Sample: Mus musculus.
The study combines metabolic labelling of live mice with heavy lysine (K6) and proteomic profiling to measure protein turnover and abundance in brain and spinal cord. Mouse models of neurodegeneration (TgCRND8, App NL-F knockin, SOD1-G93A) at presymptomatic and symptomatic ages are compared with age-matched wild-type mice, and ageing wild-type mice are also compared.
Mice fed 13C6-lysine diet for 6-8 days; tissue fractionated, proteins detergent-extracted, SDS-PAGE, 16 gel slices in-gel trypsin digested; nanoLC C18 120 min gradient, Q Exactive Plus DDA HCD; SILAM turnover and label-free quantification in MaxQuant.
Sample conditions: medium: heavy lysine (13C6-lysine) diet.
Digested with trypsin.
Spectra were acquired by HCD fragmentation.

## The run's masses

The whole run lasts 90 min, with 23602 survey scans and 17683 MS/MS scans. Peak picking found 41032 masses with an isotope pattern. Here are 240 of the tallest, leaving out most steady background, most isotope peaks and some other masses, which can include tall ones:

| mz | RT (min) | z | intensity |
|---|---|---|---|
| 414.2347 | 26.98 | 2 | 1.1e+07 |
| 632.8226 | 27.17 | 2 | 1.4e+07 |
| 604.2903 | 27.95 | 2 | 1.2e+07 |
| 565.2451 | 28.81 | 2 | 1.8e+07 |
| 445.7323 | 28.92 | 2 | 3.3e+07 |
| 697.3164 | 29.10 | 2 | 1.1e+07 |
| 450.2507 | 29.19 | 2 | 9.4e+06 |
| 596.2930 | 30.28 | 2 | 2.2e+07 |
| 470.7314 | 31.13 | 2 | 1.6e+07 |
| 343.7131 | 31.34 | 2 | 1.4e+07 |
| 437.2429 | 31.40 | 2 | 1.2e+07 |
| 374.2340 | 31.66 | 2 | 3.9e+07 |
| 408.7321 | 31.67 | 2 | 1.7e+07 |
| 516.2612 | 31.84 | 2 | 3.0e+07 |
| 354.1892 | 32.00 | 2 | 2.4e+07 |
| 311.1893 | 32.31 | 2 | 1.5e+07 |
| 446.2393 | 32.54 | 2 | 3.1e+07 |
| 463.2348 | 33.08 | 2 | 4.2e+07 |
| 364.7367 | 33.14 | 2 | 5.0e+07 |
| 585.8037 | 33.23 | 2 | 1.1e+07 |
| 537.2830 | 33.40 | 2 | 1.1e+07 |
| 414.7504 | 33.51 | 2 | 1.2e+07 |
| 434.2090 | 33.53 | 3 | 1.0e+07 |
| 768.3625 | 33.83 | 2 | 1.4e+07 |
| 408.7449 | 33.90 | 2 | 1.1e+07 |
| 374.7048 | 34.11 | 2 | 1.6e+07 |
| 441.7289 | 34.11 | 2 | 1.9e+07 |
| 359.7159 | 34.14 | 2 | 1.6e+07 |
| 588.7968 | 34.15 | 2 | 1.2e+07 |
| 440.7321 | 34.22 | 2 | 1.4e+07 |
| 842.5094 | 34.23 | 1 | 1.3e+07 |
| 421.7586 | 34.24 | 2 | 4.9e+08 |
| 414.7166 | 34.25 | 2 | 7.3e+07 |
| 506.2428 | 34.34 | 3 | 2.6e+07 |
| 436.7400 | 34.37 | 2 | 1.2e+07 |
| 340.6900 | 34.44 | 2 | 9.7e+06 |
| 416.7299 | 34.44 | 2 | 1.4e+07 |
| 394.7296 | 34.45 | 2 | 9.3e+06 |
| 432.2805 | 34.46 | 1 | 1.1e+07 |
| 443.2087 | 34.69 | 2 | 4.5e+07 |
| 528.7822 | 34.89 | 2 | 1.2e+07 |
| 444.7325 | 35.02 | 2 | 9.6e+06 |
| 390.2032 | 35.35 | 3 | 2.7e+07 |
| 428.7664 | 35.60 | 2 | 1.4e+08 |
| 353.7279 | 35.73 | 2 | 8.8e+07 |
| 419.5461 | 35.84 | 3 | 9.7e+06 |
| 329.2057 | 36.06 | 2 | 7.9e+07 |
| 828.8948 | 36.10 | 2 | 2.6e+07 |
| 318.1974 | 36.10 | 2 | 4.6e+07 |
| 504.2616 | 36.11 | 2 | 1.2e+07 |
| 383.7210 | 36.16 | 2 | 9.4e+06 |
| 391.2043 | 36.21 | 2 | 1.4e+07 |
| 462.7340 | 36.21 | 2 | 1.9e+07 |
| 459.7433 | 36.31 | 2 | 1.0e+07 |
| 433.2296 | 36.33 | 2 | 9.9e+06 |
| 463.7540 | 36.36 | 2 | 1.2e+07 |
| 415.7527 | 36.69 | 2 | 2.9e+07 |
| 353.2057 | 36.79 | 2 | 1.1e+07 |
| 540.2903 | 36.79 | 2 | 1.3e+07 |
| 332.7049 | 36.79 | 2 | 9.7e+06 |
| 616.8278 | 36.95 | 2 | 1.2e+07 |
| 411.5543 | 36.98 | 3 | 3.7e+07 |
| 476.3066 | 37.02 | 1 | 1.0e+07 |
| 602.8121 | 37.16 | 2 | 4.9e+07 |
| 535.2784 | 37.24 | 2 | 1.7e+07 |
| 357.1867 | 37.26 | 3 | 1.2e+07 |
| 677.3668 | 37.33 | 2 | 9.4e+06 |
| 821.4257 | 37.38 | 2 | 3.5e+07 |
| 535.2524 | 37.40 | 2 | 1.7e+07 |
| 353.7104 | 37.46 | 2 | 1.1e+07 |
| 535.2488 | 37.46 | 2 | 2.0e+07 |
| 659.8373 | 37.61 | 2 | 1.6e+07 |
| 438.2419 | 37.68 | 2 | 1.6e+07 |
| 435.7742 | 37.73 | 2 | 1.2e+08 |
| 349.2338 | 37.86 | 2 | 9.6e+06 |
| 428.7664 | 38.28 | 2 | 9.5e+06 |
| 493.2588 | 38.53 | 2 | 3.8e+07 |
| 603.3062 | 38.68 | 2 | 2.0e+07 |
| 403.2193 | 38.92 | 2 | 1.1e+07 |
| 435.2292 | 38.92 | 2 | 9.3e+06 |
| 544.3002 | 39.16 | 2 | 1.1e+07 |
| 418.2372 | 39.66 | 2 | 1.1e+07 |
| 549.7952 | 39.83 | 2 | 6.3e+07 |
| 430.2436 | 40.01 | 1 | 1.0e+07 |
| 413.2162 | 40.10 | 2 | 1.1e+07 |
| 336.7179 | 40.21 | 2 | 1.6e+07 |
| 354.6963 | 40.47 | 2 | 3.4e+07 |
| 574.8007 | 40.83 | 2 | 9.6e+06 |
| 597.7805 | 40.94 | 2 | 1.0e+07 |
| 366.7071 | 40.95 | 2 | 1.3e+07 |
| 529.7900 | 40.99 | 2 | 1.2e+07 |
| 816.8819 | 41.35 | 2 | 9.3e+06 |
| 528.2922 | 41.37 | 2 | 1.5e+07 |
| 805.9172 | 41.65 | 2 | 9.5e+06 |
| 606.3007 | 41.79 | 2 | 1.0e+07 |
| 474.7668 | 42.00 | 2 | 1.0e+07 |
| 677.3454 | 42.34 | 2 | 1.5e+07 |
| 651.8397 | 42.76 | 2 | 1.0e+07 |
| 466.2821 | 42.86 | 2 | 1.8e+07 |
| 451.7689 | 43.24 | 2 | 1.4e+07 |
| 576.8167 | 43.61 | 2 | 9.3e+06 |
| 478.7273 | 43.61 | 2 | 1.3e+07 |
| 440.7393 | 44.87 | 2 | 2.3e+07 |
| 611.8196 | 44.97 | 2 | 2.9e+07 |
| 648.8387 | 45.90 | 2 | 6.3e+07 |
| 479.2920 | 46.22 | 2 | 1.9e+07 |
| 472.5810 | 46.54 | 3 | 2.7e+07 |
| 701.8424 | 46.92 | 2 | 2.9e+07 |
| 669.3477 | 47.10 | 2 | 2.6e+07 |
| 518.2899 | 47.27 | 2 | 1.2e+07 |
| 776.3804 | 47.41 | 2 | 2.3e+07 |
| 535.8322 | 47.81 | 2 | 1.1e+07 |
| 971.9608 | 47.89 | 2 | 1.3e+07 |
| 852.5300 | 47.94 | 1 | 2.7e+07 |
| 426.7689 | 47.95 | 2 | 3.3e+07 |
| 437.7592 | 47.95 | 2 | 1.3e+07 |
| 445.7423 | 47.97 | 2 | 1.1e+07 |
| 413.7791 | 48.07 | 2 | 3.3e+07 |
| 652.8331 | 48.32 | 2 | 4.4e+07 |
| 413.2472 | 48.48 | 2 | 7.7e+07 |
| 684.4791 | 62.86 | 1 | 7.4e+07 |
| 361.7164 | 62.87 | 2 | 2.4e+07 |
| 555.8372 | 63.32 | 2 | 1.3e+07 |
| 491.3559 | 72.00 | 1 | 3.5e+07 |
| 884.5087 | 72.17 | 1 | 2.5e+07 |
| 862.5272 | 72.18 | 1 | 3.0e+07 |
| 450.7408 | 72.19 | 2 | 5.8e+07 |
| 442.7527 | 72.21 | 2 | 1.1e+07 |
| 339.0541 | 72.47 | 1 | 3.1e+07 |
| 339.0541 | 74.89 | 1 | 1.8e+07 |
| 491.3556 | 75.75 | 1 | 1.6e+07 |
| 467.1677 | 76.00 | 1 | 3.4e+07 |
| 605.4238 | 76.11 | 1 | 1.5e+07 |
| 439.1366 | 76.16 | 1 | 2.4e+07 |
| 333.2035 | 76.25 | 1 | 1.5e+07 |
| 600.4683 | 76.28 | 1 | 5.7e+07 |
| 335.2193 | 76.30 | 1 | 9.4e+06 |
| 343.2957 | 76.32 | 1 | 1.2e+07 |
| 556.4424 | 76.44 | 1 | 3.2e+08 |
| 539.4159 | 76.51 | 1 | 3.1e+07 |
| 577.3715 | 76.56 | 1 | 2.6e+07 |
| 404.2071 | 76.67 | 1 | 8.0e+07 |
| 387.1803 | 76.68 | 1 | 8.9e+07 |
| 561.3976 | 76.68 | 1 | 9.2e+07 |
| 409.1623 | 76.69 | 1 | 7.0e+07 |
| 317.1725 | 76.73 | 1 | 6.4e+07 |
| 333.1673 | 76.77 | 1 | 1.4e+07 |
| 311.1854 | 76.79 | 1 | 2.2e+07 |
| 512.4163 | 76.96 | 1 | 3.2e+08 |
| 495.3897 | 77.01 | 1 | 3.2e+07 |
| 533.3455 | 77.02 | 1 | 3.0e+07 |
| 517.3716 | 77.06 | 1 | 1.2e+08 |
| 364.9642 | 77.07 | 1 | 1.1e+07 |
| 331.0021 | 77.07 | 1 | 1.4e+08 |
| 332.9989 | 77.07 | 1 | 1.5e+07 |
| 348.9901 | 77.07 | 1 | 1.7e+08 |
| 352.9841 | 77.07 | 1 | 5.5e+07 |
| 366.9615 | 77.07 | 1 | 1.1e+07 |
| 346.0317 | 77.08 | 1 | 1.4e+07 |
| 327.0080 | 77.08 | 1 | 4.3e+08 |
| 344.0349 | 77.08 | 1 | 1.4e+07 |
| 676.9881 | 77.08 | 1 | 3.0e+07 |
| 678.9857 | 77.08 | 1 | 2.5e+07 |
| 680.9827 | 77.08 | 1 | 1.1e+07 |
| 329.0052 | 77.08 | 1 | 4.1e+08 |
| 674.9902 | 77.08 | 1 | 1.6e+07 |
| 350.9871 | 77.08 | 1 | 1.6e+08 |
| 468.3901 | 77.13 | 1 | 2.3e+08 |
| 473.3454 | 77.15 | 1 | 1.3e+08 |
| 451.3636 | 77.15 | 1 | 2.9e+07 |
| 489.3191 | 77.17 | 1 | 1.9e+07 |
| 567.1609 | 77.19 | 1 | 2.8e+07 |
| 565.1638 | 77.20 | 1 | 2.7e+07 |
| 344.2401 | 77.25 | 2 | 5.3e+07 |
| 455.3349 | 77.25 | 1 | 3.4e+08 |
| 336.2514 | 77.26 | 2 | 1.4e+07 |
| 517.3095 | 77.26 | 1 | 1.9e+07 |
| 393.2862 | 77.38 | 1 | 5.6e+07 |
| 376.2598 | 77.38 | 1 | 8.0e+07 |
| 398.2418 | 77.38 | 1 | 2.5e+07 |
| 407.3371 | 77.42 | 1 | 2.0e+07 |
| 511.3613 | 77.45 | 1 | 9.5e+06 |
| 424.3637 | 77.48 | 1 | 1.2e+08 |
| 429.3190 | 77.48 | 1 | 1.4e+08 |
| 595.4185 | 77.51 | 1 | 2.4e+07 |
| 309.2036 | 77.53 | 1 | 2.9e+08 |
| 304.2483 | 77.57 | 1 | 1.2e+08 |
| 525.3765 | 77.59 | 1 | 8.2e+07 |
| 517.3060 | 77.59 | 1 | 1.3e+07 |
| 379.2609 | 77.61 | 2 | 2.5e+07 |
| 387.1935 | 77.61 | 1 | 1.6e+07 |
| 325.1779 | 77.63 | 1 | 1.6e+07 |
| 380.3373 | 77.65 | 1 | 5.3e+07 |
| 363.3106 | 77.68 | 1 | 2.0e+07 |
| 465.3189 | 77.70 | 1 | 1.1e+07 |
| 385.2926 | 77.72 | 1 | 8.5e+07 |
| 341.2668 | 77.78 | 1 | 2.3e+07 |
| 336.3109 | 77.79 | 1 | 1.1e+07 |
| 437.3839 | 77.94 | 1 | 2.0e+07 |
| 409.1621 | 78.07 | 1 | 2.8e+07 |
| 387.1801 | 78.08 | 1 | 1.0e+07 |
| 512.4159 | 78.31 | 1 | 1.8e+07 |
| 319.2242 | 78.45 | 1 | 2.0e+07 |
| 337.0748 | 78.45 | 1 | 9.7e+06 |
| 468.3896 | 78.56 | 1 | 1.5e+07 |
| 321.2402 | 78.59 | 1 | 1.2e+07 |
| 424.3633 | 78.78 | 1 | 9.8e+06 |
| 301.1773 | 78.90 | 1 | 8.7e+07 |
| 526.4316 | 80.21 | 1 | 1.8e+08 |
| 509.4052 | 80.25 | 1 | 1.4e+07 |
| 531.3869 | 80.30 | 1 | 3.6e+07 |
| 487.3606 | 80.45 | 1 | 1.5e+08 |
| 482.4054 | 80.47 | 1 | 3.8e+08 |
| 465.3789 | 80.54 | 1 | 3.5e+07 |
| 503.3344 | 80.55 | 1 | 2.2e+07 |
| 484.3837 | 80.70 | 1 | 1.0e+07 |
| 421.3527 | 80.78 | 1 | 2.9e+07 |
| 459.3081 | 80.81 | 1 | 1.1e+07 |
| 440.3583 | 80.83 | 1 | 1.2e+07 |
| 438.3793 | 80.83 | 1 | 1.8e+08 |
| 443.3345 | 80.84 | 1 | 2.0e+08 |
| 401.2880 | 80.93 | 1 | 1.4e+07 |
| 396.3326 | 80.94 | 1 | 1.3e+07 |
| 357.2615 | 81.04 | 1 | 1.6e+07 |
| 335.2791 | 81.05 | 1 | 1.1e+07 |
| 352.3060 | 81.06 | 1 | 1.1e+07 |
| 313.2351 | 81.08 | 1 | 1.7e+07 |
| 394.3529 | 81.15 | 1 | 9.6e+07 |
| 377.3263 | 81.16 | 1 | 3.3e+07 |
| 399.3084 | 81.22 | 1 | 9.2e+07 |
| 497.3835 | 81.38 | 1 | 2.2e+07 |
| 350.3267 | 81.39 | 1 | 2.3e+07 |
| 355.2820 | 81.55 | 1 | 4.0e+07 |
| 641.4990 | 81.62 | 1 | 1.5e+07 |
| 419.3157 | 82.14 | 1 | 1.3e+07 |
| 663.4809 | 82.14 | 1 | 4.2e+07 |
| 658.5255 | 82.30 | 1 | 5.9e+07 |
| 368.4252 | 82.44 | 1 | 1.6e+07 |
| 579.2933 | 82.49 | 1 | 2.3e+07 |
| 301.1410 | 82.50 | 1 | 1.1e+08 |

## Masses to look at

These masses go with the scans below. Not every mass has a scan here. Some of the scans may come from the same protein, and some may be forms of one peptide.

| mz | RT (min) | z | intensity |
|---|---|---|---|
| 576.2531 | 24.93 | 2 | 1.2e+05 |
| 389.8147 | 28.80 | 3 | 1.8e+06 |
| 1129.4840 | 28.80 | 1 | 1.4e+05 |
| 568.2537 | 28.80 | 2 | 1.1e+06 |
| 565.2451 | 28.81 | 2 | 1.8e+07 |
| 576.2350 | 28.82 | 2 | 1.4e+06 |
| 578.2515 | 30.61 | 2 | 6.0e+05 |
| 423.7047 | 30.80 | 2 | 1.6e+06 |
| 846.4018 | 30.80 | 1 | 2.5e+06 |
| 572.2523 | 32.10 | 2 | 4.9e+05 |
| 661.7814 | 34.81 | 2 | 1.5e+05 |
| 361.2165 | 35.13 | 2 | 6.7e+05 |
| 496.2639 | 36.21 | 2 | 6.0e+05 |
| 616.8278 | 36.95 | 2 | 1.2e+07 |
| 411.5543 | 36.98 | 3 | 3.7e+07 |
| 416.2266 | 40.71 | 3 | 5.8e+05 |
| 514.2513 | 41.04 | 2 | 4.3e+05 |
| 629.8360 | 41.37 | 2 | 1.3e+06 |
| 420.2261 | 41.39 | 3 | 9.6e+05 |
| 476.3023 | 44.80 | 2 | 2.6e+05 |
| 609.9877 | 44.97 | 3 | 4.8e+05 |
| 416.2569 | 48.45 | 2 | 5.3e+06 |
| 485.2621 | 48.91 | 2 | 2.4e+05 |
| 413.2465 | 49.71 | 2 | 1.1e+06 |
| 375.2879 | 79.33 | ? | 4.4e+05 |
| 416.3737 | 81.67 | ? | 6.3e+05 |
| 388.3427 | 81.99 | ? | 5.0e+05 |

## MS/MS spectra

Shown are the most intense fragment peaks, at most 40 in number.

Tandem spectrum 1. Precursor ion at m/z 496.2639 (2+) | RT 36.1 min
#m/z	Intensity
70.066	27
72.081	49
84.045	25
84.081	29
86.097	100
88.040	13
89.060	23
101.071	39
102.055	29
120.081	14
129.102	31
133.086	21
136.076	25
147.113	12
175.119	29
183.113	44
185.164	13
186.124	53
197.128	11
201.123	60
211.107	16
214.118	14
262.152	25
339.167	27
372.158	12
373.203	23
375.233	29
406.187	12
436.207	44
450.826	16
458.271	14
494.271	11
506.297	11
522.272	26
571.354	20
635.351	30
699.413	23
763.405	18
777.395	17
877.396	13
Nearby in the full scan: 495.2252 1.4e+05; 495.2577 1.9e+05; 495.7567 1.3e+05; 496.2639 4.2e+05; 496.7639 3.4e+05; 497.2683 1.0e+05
Marked peaks:
- 175.12: y_1 +R
- 262.15: y_2 +S
- 375.23: y_3 +L
- 522.27: y_4 +M[Oxidation]
- 635.35: y_5 +L
- 763.41: y_6 +Q
- 458.27: y_4-64
- 571.35: y_5-64
- 699.41: y_6-64
- 373.20: y_6-18^2+
- 211.11: b_2-18
- 339.17: b_3-18
- 102.06: a_1
- 201.12: a_2
- 72.08: imm V
- 84.05: imm E-18
- 86.10: imm L/I
- 101.07: imm Q
Peptide call: EVQLM[Oxidation]LSR
Confidence in the match: 0.99
Other contenders: n/a
From: Membrane-associated phosphatidylinositol transfer protein 2 (Pitpnm2, Q6ZPQ6)

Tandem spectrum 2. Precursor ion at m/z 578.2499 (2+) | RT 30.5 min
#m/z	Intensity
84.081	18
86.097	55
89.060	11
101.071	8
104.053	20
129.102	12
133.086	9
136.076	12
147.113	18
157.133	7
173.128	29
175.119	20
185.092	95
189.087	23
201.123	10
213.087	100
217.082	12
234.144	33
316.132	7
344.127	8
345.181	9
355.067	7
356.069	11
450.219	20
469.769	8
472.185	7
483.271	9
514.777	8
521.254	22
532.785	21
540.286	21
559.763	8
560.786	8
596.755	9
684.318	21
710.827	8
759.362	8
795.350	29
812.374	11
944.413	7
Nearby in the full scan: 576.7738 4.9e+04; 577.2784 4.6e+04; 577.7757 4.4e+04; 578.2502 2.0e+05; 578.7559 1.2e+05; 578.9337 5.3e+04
Marked peaks:
- 147.11: y_1 +K
- 234.14: y_2 +S
- 450.22: y_4 +SE
- 521.25: y_5 +A
- 684.32: y_6 +Y
- 812.37: y_7 +Q
- 213.09: b_2 +[Delta:H(2)C(2)]-DA
- 344.13: b_3 +M
- 472.19: b_4 +Q
- 129.10: y_1-18
- 795.35: y_7-17
- 185.09: a_2
- 316.13: a_3
- 189.09: internal SE-28
- 217.08: internal SE
- 84.08: imm K-17
- 101.07: imm Q
- 104.05: imm M
- 136.08: imm Y
Peptide call: [Delta:H(2)C(2)]-DAMQYASESK
Confidence in the match: 0.85
Other contenders: n/a
From: Clathrin heavy chain 1 (Cltc, Q68FD5)

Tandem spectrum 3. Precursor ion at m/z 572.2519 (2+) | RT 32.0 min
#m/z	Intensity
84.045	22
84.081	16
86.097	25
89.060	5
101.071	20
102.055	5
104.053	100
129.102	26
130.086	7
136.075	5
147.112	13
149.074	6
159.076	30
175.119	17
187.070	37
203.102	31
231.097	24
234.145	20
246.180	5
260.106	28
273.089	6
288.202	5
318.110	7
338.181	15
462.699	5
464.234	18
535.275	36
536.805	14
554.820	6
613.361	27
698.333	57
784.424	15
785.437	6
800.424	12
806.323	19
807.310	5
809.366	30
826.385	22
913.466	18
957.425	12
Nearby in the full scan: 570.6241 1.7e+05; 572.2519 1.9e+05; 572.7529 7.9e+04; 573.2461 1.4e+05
Marked peaks:
- 147.11: y_1 +K
- 234.15: y_2 +S
- 464.23: y_4 +SE[Methyl]
- 535.28: y_5 +A
- 698.33: y_6 +Y
- 826.39: y_7 +Q
- 957.43: y_8 +M
- 187.07: b_2 +DA
- 318.11: b_3 +M
- 129.10: y_1-18
- 130.09: y_1-17
- 809.37: y_7-17
- 159.08: a_2
- 203.10: internal SE[Methyl]-28
- 231.10: internal SE[Methyl]
- 260.11: internal MQ
- 84.05: imm Q-17
- 84.08: imm K-17
- 101.07: imm Q
- 104.05: imm M
- 136.08: imm Y
Peptide call: DAMQYASE[Methyl]SK
Confidence in the match: 0.90
Other contenders: n/a
From: Clathrin heavy chain 1 (Cltc, Q68FD5)

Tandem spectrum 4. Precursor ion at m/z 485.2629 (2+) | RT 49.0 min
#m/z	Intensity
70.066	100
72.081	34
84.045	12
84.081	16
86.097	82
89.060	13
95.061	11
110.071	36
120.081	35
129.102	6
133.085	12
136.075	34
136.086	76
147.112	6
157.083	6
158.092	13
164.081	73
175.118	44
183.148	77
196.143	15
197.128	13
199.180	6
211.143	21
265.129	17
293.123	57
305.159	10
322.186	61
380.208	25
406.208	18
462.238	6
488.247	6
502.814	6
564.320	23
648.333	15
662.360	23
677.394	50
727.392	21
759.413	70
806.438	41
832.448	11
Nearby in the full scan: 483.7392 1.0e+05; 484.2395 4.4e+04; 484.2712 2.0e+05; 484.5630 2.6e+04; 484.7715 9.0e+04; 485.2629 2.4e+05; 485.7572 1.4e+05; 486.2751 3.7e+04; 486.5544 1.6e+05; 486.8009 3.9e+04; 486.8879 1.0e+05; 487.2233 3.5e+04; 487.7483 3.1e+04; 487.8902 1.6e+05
Marked peaks:
- 175.12: y_1 +R
- 322.19: y_2 +F
- 677.39: y_5 +LIE
- 806.44: y_6 +E
- 164.08: b_1 +[Delta:H(2)C(2)]-H
- 293.12: b_2 +E
- 406.21: b_3 +L
- 648.33: b_5 +IE
- 158.09: y_1-17
- 305.16: y_2-17
- 136.09: a_1
- 265.13: a_2
- 84.05: imm E-18
- 86.10: imm L/I
- 110.07: imm H
- 120.08: imm F
Peptide call: [Delta:H(2)C(2)]-HELIEFR
Confidence in the match: 0.85
Other contenders: n/a
From: Clathrin heavy chain 1 (Cltc, Q68FD5)

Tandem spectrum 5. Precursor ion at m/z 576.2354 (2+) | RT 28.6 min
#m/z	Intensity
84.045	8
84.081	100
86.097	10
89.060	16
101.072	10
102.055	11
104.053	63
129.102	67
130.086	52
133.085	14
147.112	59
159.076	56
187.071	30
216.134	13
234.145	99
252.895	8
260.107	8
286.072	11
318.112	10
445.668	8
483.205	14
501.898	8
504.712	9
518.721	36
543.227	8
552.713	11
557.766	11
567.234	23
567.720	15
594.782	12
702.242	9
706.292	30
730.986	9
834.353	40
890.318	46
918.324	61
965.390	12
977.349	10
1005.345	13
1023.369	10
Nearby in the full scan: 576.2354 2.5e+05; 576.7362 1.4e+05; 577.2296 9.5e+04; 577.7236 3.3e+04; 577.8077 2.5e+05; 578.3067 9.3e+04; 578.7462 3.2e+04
Relative to scan 3, the neutral mass is about 7.97 Da heavier. Recurring here: scan 3's b_2, b_3, y_1 and y_2. Moved by the same mass: that scan's y_6 to 706.29, y_7 to 834.35, y_8 to 965.39.
Marked peaks:
- 147.11: y_1 +K
- 234.15: y_2 +S
- 706.29: y_6
- 834.35: y_7 +Q
- 965.39: y_8 +M
- 483.21: y_8^2+
- 518.72: y_9^2+ +A
- 187.07: b_2 +DA
- 318.11: b_3 +M
- 918.32: b_8
- 1005.35: b_9 +S
- 129.10: y_1-18
- 130.09: y_1-17
- 216.13: y_2-18
- 159.08: a_2
- 567.23: p-18^2+
- 567.72: p-17^2+
- 260.11: internal MQ
- 84.05: imm Q-17
- 84.08: imm K-17
- 101.07: imm Q
- 104.05: imm M
Peptide call: DAMQYASESK with a sodium ion in place of a proton (+21.982 Da); the site is not settled
Confidence in the match: 0.90
Other contenders: n/a
From: Clathrin heavy chain 1 (Cltc, Q68FD5)

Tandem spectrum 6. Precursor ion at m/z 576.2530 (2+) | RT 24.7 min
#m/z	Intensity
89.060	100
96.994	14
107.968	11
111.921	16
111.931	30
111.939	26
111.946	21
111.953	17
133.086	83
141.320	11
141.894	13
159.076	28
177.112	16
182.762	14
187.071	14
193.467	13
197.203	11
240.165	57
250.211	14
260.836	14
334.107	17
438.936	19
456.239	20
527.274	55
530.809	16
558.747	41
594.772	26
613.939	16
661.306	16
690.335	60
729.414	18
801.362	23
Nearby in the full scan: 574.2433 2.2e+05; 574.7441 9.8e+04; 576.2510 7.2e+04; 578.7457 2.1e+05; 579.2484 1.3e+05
Marked peaks:
- 240.17: y_2 +SK[Label:13C(6)]
- 456.24: y_4 +SE
- 527.27: y_5 +A
- 690.34: y_6 +Y
- 187.07: b_2 +DA
- 334.11: b_3 +M[Oxidation]
- 159.08: a_2
Peptide call: DAM[Oxidation]QYASESK[Label:13C(6)]
Confidence in the match: 0.99
Other contenders: n/a
From: Clathrin heavy chain 1 (Cltc, Q68FD5)

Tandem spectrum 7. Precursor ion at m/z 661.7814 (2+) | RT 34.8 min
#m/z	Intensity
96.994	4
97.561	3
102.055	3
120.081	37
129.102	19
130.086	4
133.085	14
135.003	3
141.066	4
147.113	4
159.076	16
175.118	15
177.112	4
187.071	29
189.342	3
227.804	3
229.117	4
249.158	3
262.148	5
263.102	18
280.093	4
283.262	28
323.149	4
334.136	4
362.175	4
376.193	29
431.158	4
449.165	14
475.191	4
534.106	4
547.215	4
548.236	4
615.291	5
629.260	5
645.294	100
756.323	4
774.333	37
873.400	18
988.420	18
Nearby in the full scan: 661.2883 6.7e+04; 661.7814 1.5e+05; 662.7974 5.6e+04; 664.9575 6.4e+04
Marked peaks: -
Peptide call: no confident match

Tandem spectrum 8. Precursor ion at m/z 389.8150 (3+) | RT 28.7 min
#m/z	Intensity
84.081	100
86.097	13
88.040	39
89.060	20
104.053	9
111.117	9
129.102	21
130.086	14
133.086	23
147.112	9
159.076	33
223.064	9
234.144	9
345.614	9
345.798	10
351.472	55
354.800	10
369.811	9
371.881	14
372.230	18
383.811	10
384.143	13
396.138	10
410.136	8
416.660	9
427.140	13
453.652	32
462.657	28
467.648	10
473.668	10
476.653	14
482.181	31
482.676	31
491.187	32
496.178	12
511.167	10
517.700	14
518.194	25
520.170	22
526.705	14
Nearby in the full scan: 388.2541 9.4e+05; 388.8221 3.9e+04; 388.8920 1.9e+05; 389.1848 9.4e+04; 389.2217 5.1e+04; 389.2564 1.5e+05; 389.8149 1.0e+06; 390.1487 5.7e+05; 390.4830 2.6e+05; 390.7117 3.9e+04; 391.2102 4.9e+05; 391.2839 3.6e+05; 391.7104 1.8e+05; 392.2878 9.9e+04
Marked peaks:
- 147.11: y_1 +K
- 234.14: y_2 +S
- 491.19: y_8^2+
- 526.71: y_9^2+ +A
- 351.47: y_9^3+
- 129.10: y_1-18
- 130.09: y_1-17
- 416.66: y_7-18^2+
- 482.18: y_8-18^2+
- 482.68: y_8-17^2+
- 517.70: y_9-18^2+
- 518.19: y_9-17^2+
- 88.04: a_1
- 159.08: a_2
- 383.81: p-18^3+
- 384.14: p-17^3+
- 84.08: imm K-17
- 104.05: imm M
Peptide call: DAMQYASESK, carrying a calcium ion in place of two protons (+37.947 Da) at an undetermined site
Confidence in the match: 0.40
Other contenders: n/a
From: Clathrin heavy chain 1 (Cltc, Q68FD5), if the peptide is right

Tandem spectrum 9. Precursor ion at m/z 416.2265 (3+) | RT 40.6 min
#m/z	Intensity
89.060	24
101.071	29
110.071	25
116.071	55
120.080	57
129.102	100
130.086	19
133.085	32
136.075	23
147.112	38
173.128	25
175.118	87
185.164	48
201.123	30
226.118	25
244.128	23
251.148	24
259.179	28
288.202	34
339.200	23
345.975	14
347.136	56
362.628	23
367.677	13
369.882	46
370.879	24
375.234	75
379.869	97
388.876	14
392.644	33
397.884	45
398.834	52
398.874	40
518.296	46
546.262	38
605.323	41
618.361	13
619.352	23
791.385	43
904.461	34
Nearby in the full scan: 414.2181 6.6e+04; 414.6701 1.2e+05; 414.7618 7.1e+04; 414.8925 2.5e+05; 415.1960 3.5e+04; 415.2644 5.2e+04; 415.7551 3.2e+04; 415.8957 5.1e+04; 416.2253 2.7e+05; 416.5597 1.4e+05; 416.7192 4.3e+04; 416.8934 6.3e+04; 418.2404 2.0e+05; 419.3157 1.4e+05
Marked peaks:
- 175.12: y_1 +R
- 288.20: y_2 +L
- 375.23: y_3 +S
- 518.30: y_4 +E[Methyl]
- 605.32: y_5 +S
- 791.39: y_7 +DA
- 904.46: y_8 +L
Peptide call: VDKLDASE[Methyl]SLR
Confidence in the match: 0.90
Other contenders: n/a
From: Clathrin heavy chain 1 (Cltc, Q68FD5)

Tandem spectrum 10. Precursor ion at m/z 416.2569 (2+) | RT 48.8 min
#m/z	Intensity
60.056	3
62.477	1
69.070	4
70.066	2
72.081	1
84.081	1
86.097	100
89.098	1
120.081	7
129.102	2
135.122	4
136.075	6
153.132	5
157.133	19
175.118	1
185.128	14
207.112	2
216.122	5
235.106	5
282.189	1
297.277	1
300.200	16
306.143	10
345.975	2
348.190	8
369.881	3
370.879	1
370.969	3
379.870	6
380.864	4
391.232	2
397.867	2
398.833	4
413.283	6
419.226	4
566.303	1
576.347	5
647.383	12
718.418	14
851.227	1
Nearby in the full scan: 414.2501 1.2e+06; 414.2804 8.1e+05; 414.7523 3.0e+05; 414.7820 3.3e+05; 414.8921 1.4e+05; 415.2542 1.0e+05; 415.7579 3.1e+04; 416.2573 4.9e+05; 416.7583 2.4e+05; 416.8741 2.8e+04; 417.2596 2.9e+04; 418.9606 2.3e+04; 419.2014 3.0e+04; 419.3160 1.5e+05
Marked peaks:
- 153.13: y_1 +K[Label:13C(6)]
- 300.20: y_2 +F
- 413.28: y_3 +L
- 576.35: y_4 +Y
- 647.38: y_5 +A
- 718.42: y_6 +A
- 185.13: b_2 +IA
- 419.23: b_4 +AY
- 135.12: y_1-18
- 282.19: y_2-18
- 157.13: a_2
- 391.23: a_4
- 207.11: internal AY-28
- 235.11: internal AY
- 306.14: internal AAY
- 348.19: internal AYL
- 86.10: imm L/I
- 120.08: imm F
- 136.08: imm Y
Peptide call: IAAYLFK[Label:13C(6)]
Confidence in the match: 0.99
Other contenders: n/a
From: Clathrin heavy chain 1 (Cltc, Q68FD5)

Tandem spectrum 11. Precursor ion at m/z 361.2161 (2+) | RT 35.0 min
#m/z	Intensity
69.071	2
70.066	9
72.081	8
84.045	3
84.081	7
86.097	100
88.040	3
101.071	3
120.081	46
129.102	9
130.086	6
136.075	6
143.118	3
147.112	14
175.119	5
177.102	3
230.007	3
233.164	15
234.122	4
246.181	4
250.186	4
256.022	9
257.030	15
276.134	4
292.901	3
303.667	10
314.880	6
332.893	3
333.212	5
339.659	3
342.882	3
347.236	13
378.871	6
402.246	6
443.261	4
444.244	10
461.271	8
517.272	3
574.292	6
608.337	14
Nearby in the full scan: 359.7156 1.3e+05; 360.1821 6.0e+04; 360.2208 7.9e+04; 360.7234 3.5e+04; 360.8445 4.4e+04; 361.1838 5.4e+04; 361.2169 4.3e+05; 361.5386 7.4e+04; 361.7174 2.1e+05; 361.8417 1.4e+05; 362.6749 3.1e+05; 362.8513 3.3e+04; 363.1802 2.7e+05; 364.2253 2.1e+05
Marked peaks: -
Peptide call: no reliable match

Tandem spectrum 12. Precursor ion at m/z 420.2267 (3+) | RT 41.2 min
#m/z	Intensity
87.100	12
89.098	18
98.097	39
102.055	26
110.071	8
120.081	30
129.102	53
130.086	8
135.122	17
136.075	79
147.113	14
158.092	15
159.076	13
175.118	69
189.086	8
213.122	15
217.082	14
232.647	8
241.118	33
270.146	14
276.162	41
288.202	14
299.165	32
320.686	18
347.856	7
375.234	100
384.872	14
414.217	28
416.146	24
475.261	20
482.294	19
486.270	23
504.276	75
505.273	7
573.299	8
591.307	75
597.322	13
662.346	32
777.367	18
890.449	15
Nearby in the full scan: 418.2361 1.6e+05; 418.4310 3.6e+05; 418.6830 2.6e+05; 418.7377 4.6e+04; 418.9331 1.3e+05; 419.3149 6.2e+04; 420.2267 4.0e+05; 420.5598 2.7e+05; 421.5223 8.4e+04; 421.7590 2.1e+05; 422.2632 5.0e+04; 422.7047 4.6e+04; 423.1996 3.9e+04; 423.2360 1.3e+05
Relative to scan 9, this peptide measures about 12.00 Da heavier. Recurring here: that scan's y_1, y_2 and y_3.
Marked peaks:
- 175.12: y_1 +R
- 288.20: y_2 +L
- 375.23: y_3 +S
- 504.28: y_4 +E
- 591.31: y_5 +S
- 662.35: y_6 +A
- 777.37: y_7 +D
- 890.45: y_8 +L
- 241.12: b_2 +[Delta:H(2)C(2)]-VD
- 482.29: b_4 +KL
- 597.32: b_5 +D
- 299.17: b_5^2+
- 158.09: y_1-17
- 486.27: y_4-18
- 573.30: y_5-18
- 232.65: b_4-18^2+
- 98.10: a_1
- 213.12: a_2
- 414.22: p-18^3+
- 159.08: internal AS
- 189.09: internal SE-28
- 217.08: internal SE
- 102.06: imm E
Peptide call: [Delta:H(2)C(2)]-VDKLDASESLR
Confidence in the match: 0.90
Other contenders: n/a
From: Clathrin heavy chain 1 (Cltc, Q68FD5)

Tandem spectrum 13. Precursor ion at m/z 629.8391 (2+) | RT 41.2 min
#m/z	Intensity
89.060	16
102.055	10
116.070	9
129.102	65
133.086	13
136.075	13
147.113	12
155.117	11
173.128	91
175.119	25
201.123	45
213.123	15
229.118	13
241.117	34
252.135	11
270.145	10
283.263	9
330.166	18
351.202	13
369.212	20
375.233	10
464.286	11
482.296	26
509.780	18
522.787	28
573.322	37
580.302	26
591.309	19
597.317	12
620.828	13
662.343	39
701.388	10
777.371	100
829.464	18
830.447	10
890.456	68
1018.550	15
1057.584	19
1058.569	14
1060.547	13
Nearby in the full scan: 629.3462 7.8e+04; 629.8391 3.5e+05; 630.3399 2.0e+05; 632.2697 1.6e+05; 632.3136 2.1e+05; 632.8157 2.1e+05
Same neutral mass as scan 12, in a different charge state and at about the same time. Shared peaks include that scan's b_4, b_5, y_1, y_3, y_5, y_6, y_7 and y_8.
Marked peaks:
- 175.12: y_1 +R
- 375.23: y_3 +SL
- 591.31: y_5 +SE
- 662.34: y_6 +A
- 777.37: y_7 +D
- 890.46: y_8 +L
- 1018.55: y_9 +K
- 509.78: y_9^2+
- 241.12: b_2 +[Delta:H(2)C(2)]-VD
- 369.21: b_3 +K
- 482.30: b_4 +L
- 597.32: b_5 +D
- 351.20: b_3-18
- 464.29: b_4-18
- 580.30: b_5-17
- 213.12: a_2
- 620.83: p-18^2+
- 173.13: internal SL-28
- 201.12: internal SL
- 229.12: internal LD
- 330.17: internal ESL
- 102.06: imm E
Peptide call: [Delta:H(2)C(2)]-VDKLDASESLR
Confidence in the match: 0.65
Other contenders: n/a
From: Clathrin heavy chain 1 (Cltc, Q68FD5), if the peptide is right

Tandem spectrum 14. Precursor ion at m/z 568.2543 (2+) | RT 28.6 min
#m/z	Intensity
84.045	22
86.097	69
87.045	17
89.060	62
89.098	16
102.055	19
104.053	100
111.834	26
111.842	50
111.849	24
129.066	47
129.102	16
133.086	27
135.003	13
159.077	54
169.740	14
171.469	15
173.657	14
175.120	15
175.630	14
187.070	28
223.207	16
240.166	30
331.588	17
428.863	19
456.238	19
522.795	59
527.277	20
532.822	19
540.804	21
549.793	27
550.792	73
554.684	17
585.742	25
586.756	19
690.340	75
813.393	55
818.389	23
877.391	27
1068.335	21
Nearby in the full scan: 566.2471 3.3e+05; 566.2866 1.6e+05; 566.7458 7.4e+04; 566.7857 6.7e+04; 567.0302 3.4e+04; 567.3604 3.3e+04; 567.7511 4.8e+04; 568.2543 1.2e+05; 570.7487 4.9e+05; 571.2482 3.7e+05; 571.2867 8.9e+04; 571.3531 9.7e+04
Relative to scan 6, the neutral mass is about 16.00 Da lighter. Shared peaks include that scan's b_2, y_2, y_4, y_5 and y_6.
Marked peaks:
- 240.17: y_2 +SK[Label:13C(6)]
- 456.24: y_4 +SE
- 527.28: y_5 +A
- 690.34: y_6 +Y
- 818.39: y_7 +Q
- 187.07: b_2 +DA
- 159.08: a_2
- 84.05: imm E-18
- 102.06: imm E
- 104.05: imm M
Peptide call: DAMQYASESK[Label:13C(6)]
Confidence in the match: 0.99
Other contenders: n/a
From: Clathrin heavy chain 1 (Cltc, Q68FD5)

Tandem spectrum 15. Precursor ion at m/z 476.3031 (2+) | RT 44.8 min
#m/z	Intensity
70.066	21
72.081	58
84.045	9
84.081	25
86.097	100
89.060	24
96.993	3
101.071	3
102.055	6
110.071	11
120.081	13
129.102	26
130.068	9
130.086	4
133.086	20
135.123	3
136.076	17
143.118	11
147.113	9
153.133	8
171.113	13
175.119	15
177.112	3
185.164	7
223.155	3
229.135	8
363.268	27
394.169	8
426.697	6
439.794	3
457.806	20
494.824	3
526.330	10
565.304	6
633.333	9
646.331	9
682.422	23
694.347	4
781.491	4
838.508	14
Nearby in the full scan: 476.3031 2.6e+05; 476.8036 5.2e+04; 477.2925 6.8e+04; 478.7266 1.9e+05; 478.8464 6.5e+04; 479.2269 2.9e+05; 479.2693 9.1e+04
Marked peaks:
- 153.13: y_1 +K[Label:13C(6)]
- 363.27: y_3 +PI
- 526.33: y_4 +Y
- 682.42: y_6 +GV
- 781.49: y_7 +V
- 838.51: y_8 +G
- 171.11: b_2 +LG
- 135.12: y_1-18
- 143.12: a_2
- 70.07: imm P
- 72.08: imm V
- 86.10: imm L/I
- 136.08: imm Y
Peptide call: LGVGVYPIK[Label:13C(6)]
Confidence in the match: 0.99
Other contenders: n/a
From: Membrane-associated phosphatidylinositol transfer protein 2 (Pitpnm2, Q6ZPQ6)

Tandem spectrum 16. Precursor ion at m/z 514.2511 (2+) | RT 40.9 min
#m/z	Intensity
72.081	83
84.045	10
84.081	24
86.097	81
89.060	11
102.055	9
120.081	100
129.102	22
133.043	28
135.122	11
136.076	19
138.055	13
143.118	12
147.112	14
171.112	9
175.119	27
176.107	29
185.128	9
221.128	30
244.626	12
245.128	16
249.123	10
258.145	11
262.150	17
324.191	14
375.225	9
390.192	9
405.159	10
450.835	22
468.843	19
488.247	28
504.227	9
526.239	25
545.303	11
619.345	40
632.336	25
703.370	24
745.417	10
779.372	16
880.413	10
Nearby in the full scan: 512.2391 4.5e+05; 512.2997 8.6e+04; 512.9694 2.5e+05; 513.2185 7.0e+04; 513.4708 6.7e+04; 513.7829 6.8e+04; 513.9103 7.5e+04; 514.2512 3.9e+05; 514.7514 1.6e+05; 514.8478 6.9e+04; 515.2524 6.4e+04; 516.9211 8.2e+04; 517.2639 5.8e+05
Marked peaks:
- 147.11: y_1 +K
- 375.23: y_3 +VE
- 619.35: y_5 +PF
- 779.37: y_6 +C[Carbamidomethyl]
- 390.19: y_6^2+
- 880.41: y_7 +T
- 249.12: b_2 +FT
- 129.10: y_1-18
- 258.15: y_2-18
- 221.13: a_2
- 405.16: internal C[Carbamidomethyl]PF
- 504.23: internal C[Carbamidomethyl]PFV
- 72.08: imm V
- 84.05: imm E-18
- 84.08: imm K-17
- 102.06: imm E
- 120.08: imm F
- 133.04: imm C(cam)
Peptide call: FTC[Carbamidomethyl]PFVEK
Confidence in the match: 0.99
Other contenders: n/a
From: Membrane-associated phosphatidylinositol transfer protein 2 (Pitpnm2, Q6ZPQ6)

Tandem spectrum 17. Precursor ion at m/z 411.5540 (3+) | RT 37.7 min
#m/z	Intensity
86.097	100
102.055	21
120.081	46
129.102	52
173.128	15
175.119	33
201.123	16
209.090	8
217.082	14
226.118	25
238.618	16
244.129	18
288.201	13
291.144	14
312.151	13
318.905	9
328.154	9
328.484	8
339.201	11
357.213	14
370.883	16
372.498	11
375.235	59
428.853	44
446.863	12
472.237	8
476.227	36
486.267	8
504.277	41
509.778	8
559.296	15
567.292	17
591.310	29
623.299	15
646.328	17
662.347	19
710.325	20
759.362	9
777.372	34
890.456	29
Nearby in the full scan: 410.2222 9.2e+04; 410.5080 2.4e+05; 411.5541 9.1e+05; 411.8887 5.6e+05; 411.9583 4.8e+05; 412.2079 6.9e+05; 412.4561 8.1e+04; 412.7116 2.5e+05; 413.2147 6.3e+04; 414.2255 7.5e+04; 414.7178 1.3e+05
Against scan 9, the neutral mass is about 14.02 Da lighter. The peaks in common include scan 9's y_1, y_2 and y_3. Shifted by that mass: scan 9's y_4 to 504.28, y_5 to 591.31, y_7 to 777.37, y_8 to 890.46.
Marked peaks:
- 175.12: y_1 +R
- 288.20: y_2 +L
- 375.24: y_3 +S
- 504.28: y_4 +E
- 591.31: y_5 +S
- 662.35: y_6 +A
- 777.37: y_7 +D
- 890.46: y_8 +L
- 509.78: y_9^2+ +K
- 567.29: y_10^2+ +D
- 486.27: y_4-18
- 244.13: y_4-17^2+
- 759.36: y_7-18
- 173.13: internal SL-28
- 201.12: internal SL
- 217.08: internal SE
- 357.21: internal DKL
- 472.24: internal DKLD
- 86.10: imm L/I
- 102.06: imm E
Peptide call: VDKLDASESLR
Confidence in the match: 0.99
Other contenders: n/a
From: Clathrin heavy chain 1 (Cltc, Q68FD5)

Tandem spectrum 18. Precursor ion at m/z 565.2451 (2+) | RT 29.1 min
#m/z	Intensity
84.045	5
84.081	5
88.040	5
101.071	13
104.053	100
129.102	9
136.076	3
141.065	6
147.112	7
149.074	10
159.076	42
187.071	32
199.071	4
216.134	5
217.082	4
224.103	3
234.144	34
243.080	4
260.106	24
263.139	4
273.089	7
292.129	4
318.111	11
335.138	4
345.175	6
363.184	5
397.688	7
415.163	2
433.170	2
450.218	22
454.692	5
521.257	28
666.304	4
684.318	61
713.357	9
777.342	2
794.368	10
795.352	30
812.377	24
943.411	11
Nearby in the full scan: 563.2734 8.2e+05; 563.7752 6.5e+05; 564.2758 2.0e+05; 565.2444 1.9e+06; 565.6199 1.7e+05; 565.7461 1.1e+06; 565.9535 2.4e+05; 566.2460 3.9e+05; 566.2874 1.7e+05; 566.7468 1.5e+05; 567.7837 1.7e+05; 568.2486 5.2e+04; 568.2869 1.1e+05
Against scan 14, this peptide measures about 6.02 Da lighter. Recurring here: that scan's b_2. Moved by the same mass: that scan's y_2 to 234.14, y_4 to 450.22, y_5 to 521.26, y_6 to 684.32, y_7 to 812.38.
Marked peaks:
- 147.11: y_1 +K
- 234.14: y_2 +S
- 363.18: y_3 +E
- 450.22: y_4 +S
- 521.26: y_5 +A
- 684.32: y_6 +Y
- 812.38: y_7 +Q
- 943.41: y_8 +M
- 187.07: b_2 +DA
- 318.11: b_3 +M
- 129.10: y_1-18
- 216.13: y_2-18
- 345.18: y_3-18
- 666.30: y_6-18
- 794.37: y_7-18
- 795.35: y_7-17
- 397.69: y_7-18^2+
- 88.04: a_1
- 159.08: a_2
- 199.07: internal SE-18
- 217.08: internal SE
- 260.11: internal MQ
- 292.13: internal QY
- 84.05: imm E-18
- 84.08: imm K-17
- 101.07: imm Q
- 104.05: imm M
- 136.08: imm Y
Peptide call: DAMQYASESK
Confidence in the match: 0.99
Other contenders: n/a
From: Clathrin heavy chain 1 (Cltc, Q68FD5)

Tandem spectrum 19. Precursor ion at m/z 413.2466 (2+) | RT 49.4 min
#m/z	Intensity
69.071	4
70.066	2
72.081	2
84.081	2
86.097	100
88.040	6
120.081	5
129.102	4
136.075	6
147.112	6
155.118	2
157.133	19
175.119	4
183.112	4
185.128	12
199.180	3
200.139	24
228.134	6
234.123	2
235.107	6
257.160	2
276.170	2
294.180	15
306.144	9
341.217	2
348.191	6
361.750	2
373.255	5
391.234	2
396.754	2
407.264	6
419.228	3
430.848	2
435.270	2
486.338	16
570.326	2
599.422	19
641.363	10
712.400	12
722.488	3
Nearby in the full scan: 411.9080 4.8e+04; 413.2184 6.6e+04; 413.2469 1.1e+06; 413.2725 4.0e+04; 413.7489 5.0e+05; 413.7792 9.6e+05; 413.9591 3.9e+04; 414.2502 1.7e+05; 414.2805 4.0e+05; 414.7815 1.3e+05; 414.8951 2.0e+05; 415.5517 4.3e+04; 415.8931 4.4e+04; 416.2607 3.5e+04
Against scan 10, the neutral mass is about 6.02 Da lighter. Shared peaks include scan 10's b_2 and b_4. Moved by the same mass: that scan's y_1 to 147.11, y_2 to 294.18, y_3 to 407.26, y_4 to 570.33, y_5 to 641.36.
Marked peaks:
- 147.11: y_1 +K
- 294.18: y_2 +F
- 407.26: y_3 +L
- 570.33: y_4 +Y
- 641.36: y_5 +A
- 712.40: y_6 +A
- 185.13: b_2 +IA
- 419.23: b_4 +AY
- 129.10: y_1-18
- 276.17: y_2-18
- 348.19: y_6-17^2+
- 157.13: a_2
- 391.23: a_4
- 235.11: internal AY
- 306.14: internal AAY
- 84.08: imm K-17
- 86.10: imm L/I
- 120.08: imm F
- 136.08: imm Y
Peptide call: IAAYLFK
Confidence in the match: 0.99
Other contenders: n/a
From: Clathrin heavy chain 1 (Cltc, Q68FD5)
Further peaks fit a co-eluting peptide: NLILVVR, charge 2, m/z 413.78; its peaks: y_1 175.12, b_2 228.13, b_3 341.22, y_3 373.26, y_4 486.34, y_5 599.42

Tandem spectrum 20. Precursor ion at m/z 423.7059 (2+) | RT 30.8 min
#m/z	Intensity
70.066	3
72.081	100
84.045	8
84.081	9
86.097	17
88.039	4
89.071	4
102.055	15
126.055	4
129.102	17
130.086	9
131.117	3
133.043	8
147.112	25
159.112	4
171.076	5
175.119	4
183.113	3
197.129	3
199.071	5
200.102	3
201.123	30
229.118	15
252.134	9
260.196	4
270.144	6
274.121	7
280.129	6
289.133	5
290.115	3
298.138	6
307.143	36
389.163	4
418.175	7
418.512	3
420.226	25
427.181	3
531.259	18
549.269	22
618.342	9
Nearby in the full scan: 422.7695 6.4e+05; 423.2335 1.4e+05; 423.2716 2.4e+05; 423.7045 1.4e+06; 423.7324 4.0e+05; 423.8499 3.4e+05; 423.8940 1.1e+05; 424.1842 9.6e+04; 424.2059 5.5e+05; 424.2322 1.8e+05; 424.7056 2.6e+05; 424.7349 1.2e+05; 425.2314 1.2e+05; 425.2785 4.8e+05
Marked peaks:
- 147.11: y_1 +K
- 307.14: y_2 +C[Carbamidomethyl]
- 420.23: y_3 +L
- 549.27: y_4 +E
- 199.07: b_2 +[Gln->pyro-Glu]-QS
- 298.14: b_3 +V
- 427.18: b_4 +E
- 129.10: y_1-18
- 130.09: y_1-17
- 289.13: y_2-18
- 290.12: y_2-17
- 531.26: y_4-18
- 280.13: b_3-18
- 84.05: a_1
- 171.08: a_2
- 270.14: a_3
- 201.12: internal VE-28
- 229.12: internal VE
- 274.12: internal LC[Carbamidomethyl]
- 72.08: imm V
- 84.08: imm K-17
- 86.10: imm L/I
- 102.06: imm E
- 133.04: imm C(cam)
Peptide call: [Gln->pyro-Glu]-QSVELC[Carbamidomethyl]K
Confidence in the match: 0.99
Other contenders: n/a
From: Clathrin heavy chain 1 (Cltc, Q68FD5)

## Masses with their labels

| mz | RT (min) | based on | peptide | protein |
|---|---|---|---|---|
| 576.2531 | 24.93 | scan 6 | DAM[Oxidation]QYASESK[Label:13C(6)] | Cltc |
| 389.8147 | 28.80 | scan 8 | DAMQYASESK with a calcium ion in place of two protons (+37.947 Da) (unlocalised) (only a guess) | Cltc, if the peptide is right |
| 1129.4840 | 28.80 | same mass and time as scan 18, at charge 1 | DAMQYASESK | Cltc |
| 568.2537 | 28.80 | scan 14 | DAMQYASESK[Label:13C(6)] | Cltc |
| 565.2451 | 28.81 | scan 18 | DAMQYASESK | Cltc |
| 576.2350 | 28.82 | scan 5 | DAMQYASESK and a sodium ion in place of a proton (+21.982 Da), position not fixed by the fragments | Cltc |
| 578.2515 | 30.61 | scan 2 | [Delta:H(2)C(2)]-DAMQYASESK | Cltc |
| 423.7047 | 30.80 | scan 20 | [Gln->pyro-Glu]-QSVELC[Carbamidomethyl]K | Cltc |
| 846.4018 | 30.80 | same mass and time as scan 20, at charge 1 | [Gln->pyro-Glu]-QSVELC[Carbamidomethyl]K | Cltc |
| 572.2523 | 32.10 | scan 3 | DAMQYASE[Methyl]SK | Cltc |
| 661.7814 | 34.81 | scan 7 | no label | - |
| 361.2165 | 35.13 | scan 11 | no label | - |
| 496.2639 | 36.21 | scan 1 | EVQLM[Oxidation]LSR | Pitpnm2 |
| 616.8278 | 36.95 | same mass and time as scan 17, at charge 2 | VDKLDASESLR | Cltc |
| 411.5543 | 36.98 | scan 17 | VDKLDASESLR | Cltc |
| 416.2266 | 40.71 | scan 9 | VDKLDASE[Methyl]SLR | Cltc |
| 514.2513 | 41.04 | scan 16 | FTC[Carbamidomethyl]PFVEK | Pitpnm2 |
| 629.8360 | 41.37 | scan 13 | [Delta:H(2)C(2)]-VDKLDASESLR (uncertain) | Cltc, if the peptide is right |
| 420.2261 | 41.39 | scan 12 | [Delta:H(2)C(2)]-VDKLDASESLR | Cltc |
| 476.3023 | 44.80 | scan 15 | LGVGVYPIK[Label:13C(6)] | Pitpnm2 |
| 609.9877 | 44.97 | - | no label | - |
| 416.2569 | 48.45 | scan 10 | IAAYLFK[Label:13C(6)] | Cltc |
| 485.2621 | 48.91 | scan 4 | [Delta:H(2)C(2)]-HELIEFR | Cltc |
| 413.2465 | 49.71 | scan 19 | IAAYLFK | Cltc |
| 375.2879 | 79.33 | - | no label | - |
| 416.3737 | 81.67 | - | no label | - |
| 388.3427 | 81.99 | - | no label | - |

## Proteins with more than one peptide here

- Scans 1, 15 and 16: 3 peptides of Membrane-associated phosphatidylinositol transfer protein 2 (Pitpnm2, Q6ZPQ6). These scans cover residues 99-106, 248-255 and 1062-1070 of its 1335 residues.
- Scans 2, 3, 4, 5, 6, 9, 10, 12, 14, 17, 18, 19 and 20: 5 peptides of Clathrin heavy chain 1 (Cltc, Q68FD5). These scans cover residues 1502-1508, 1510-1516, 1523-1529, 1536-1545 and 1610-1620 of its 1675 residues. Scans 8 and 13 may belong here too.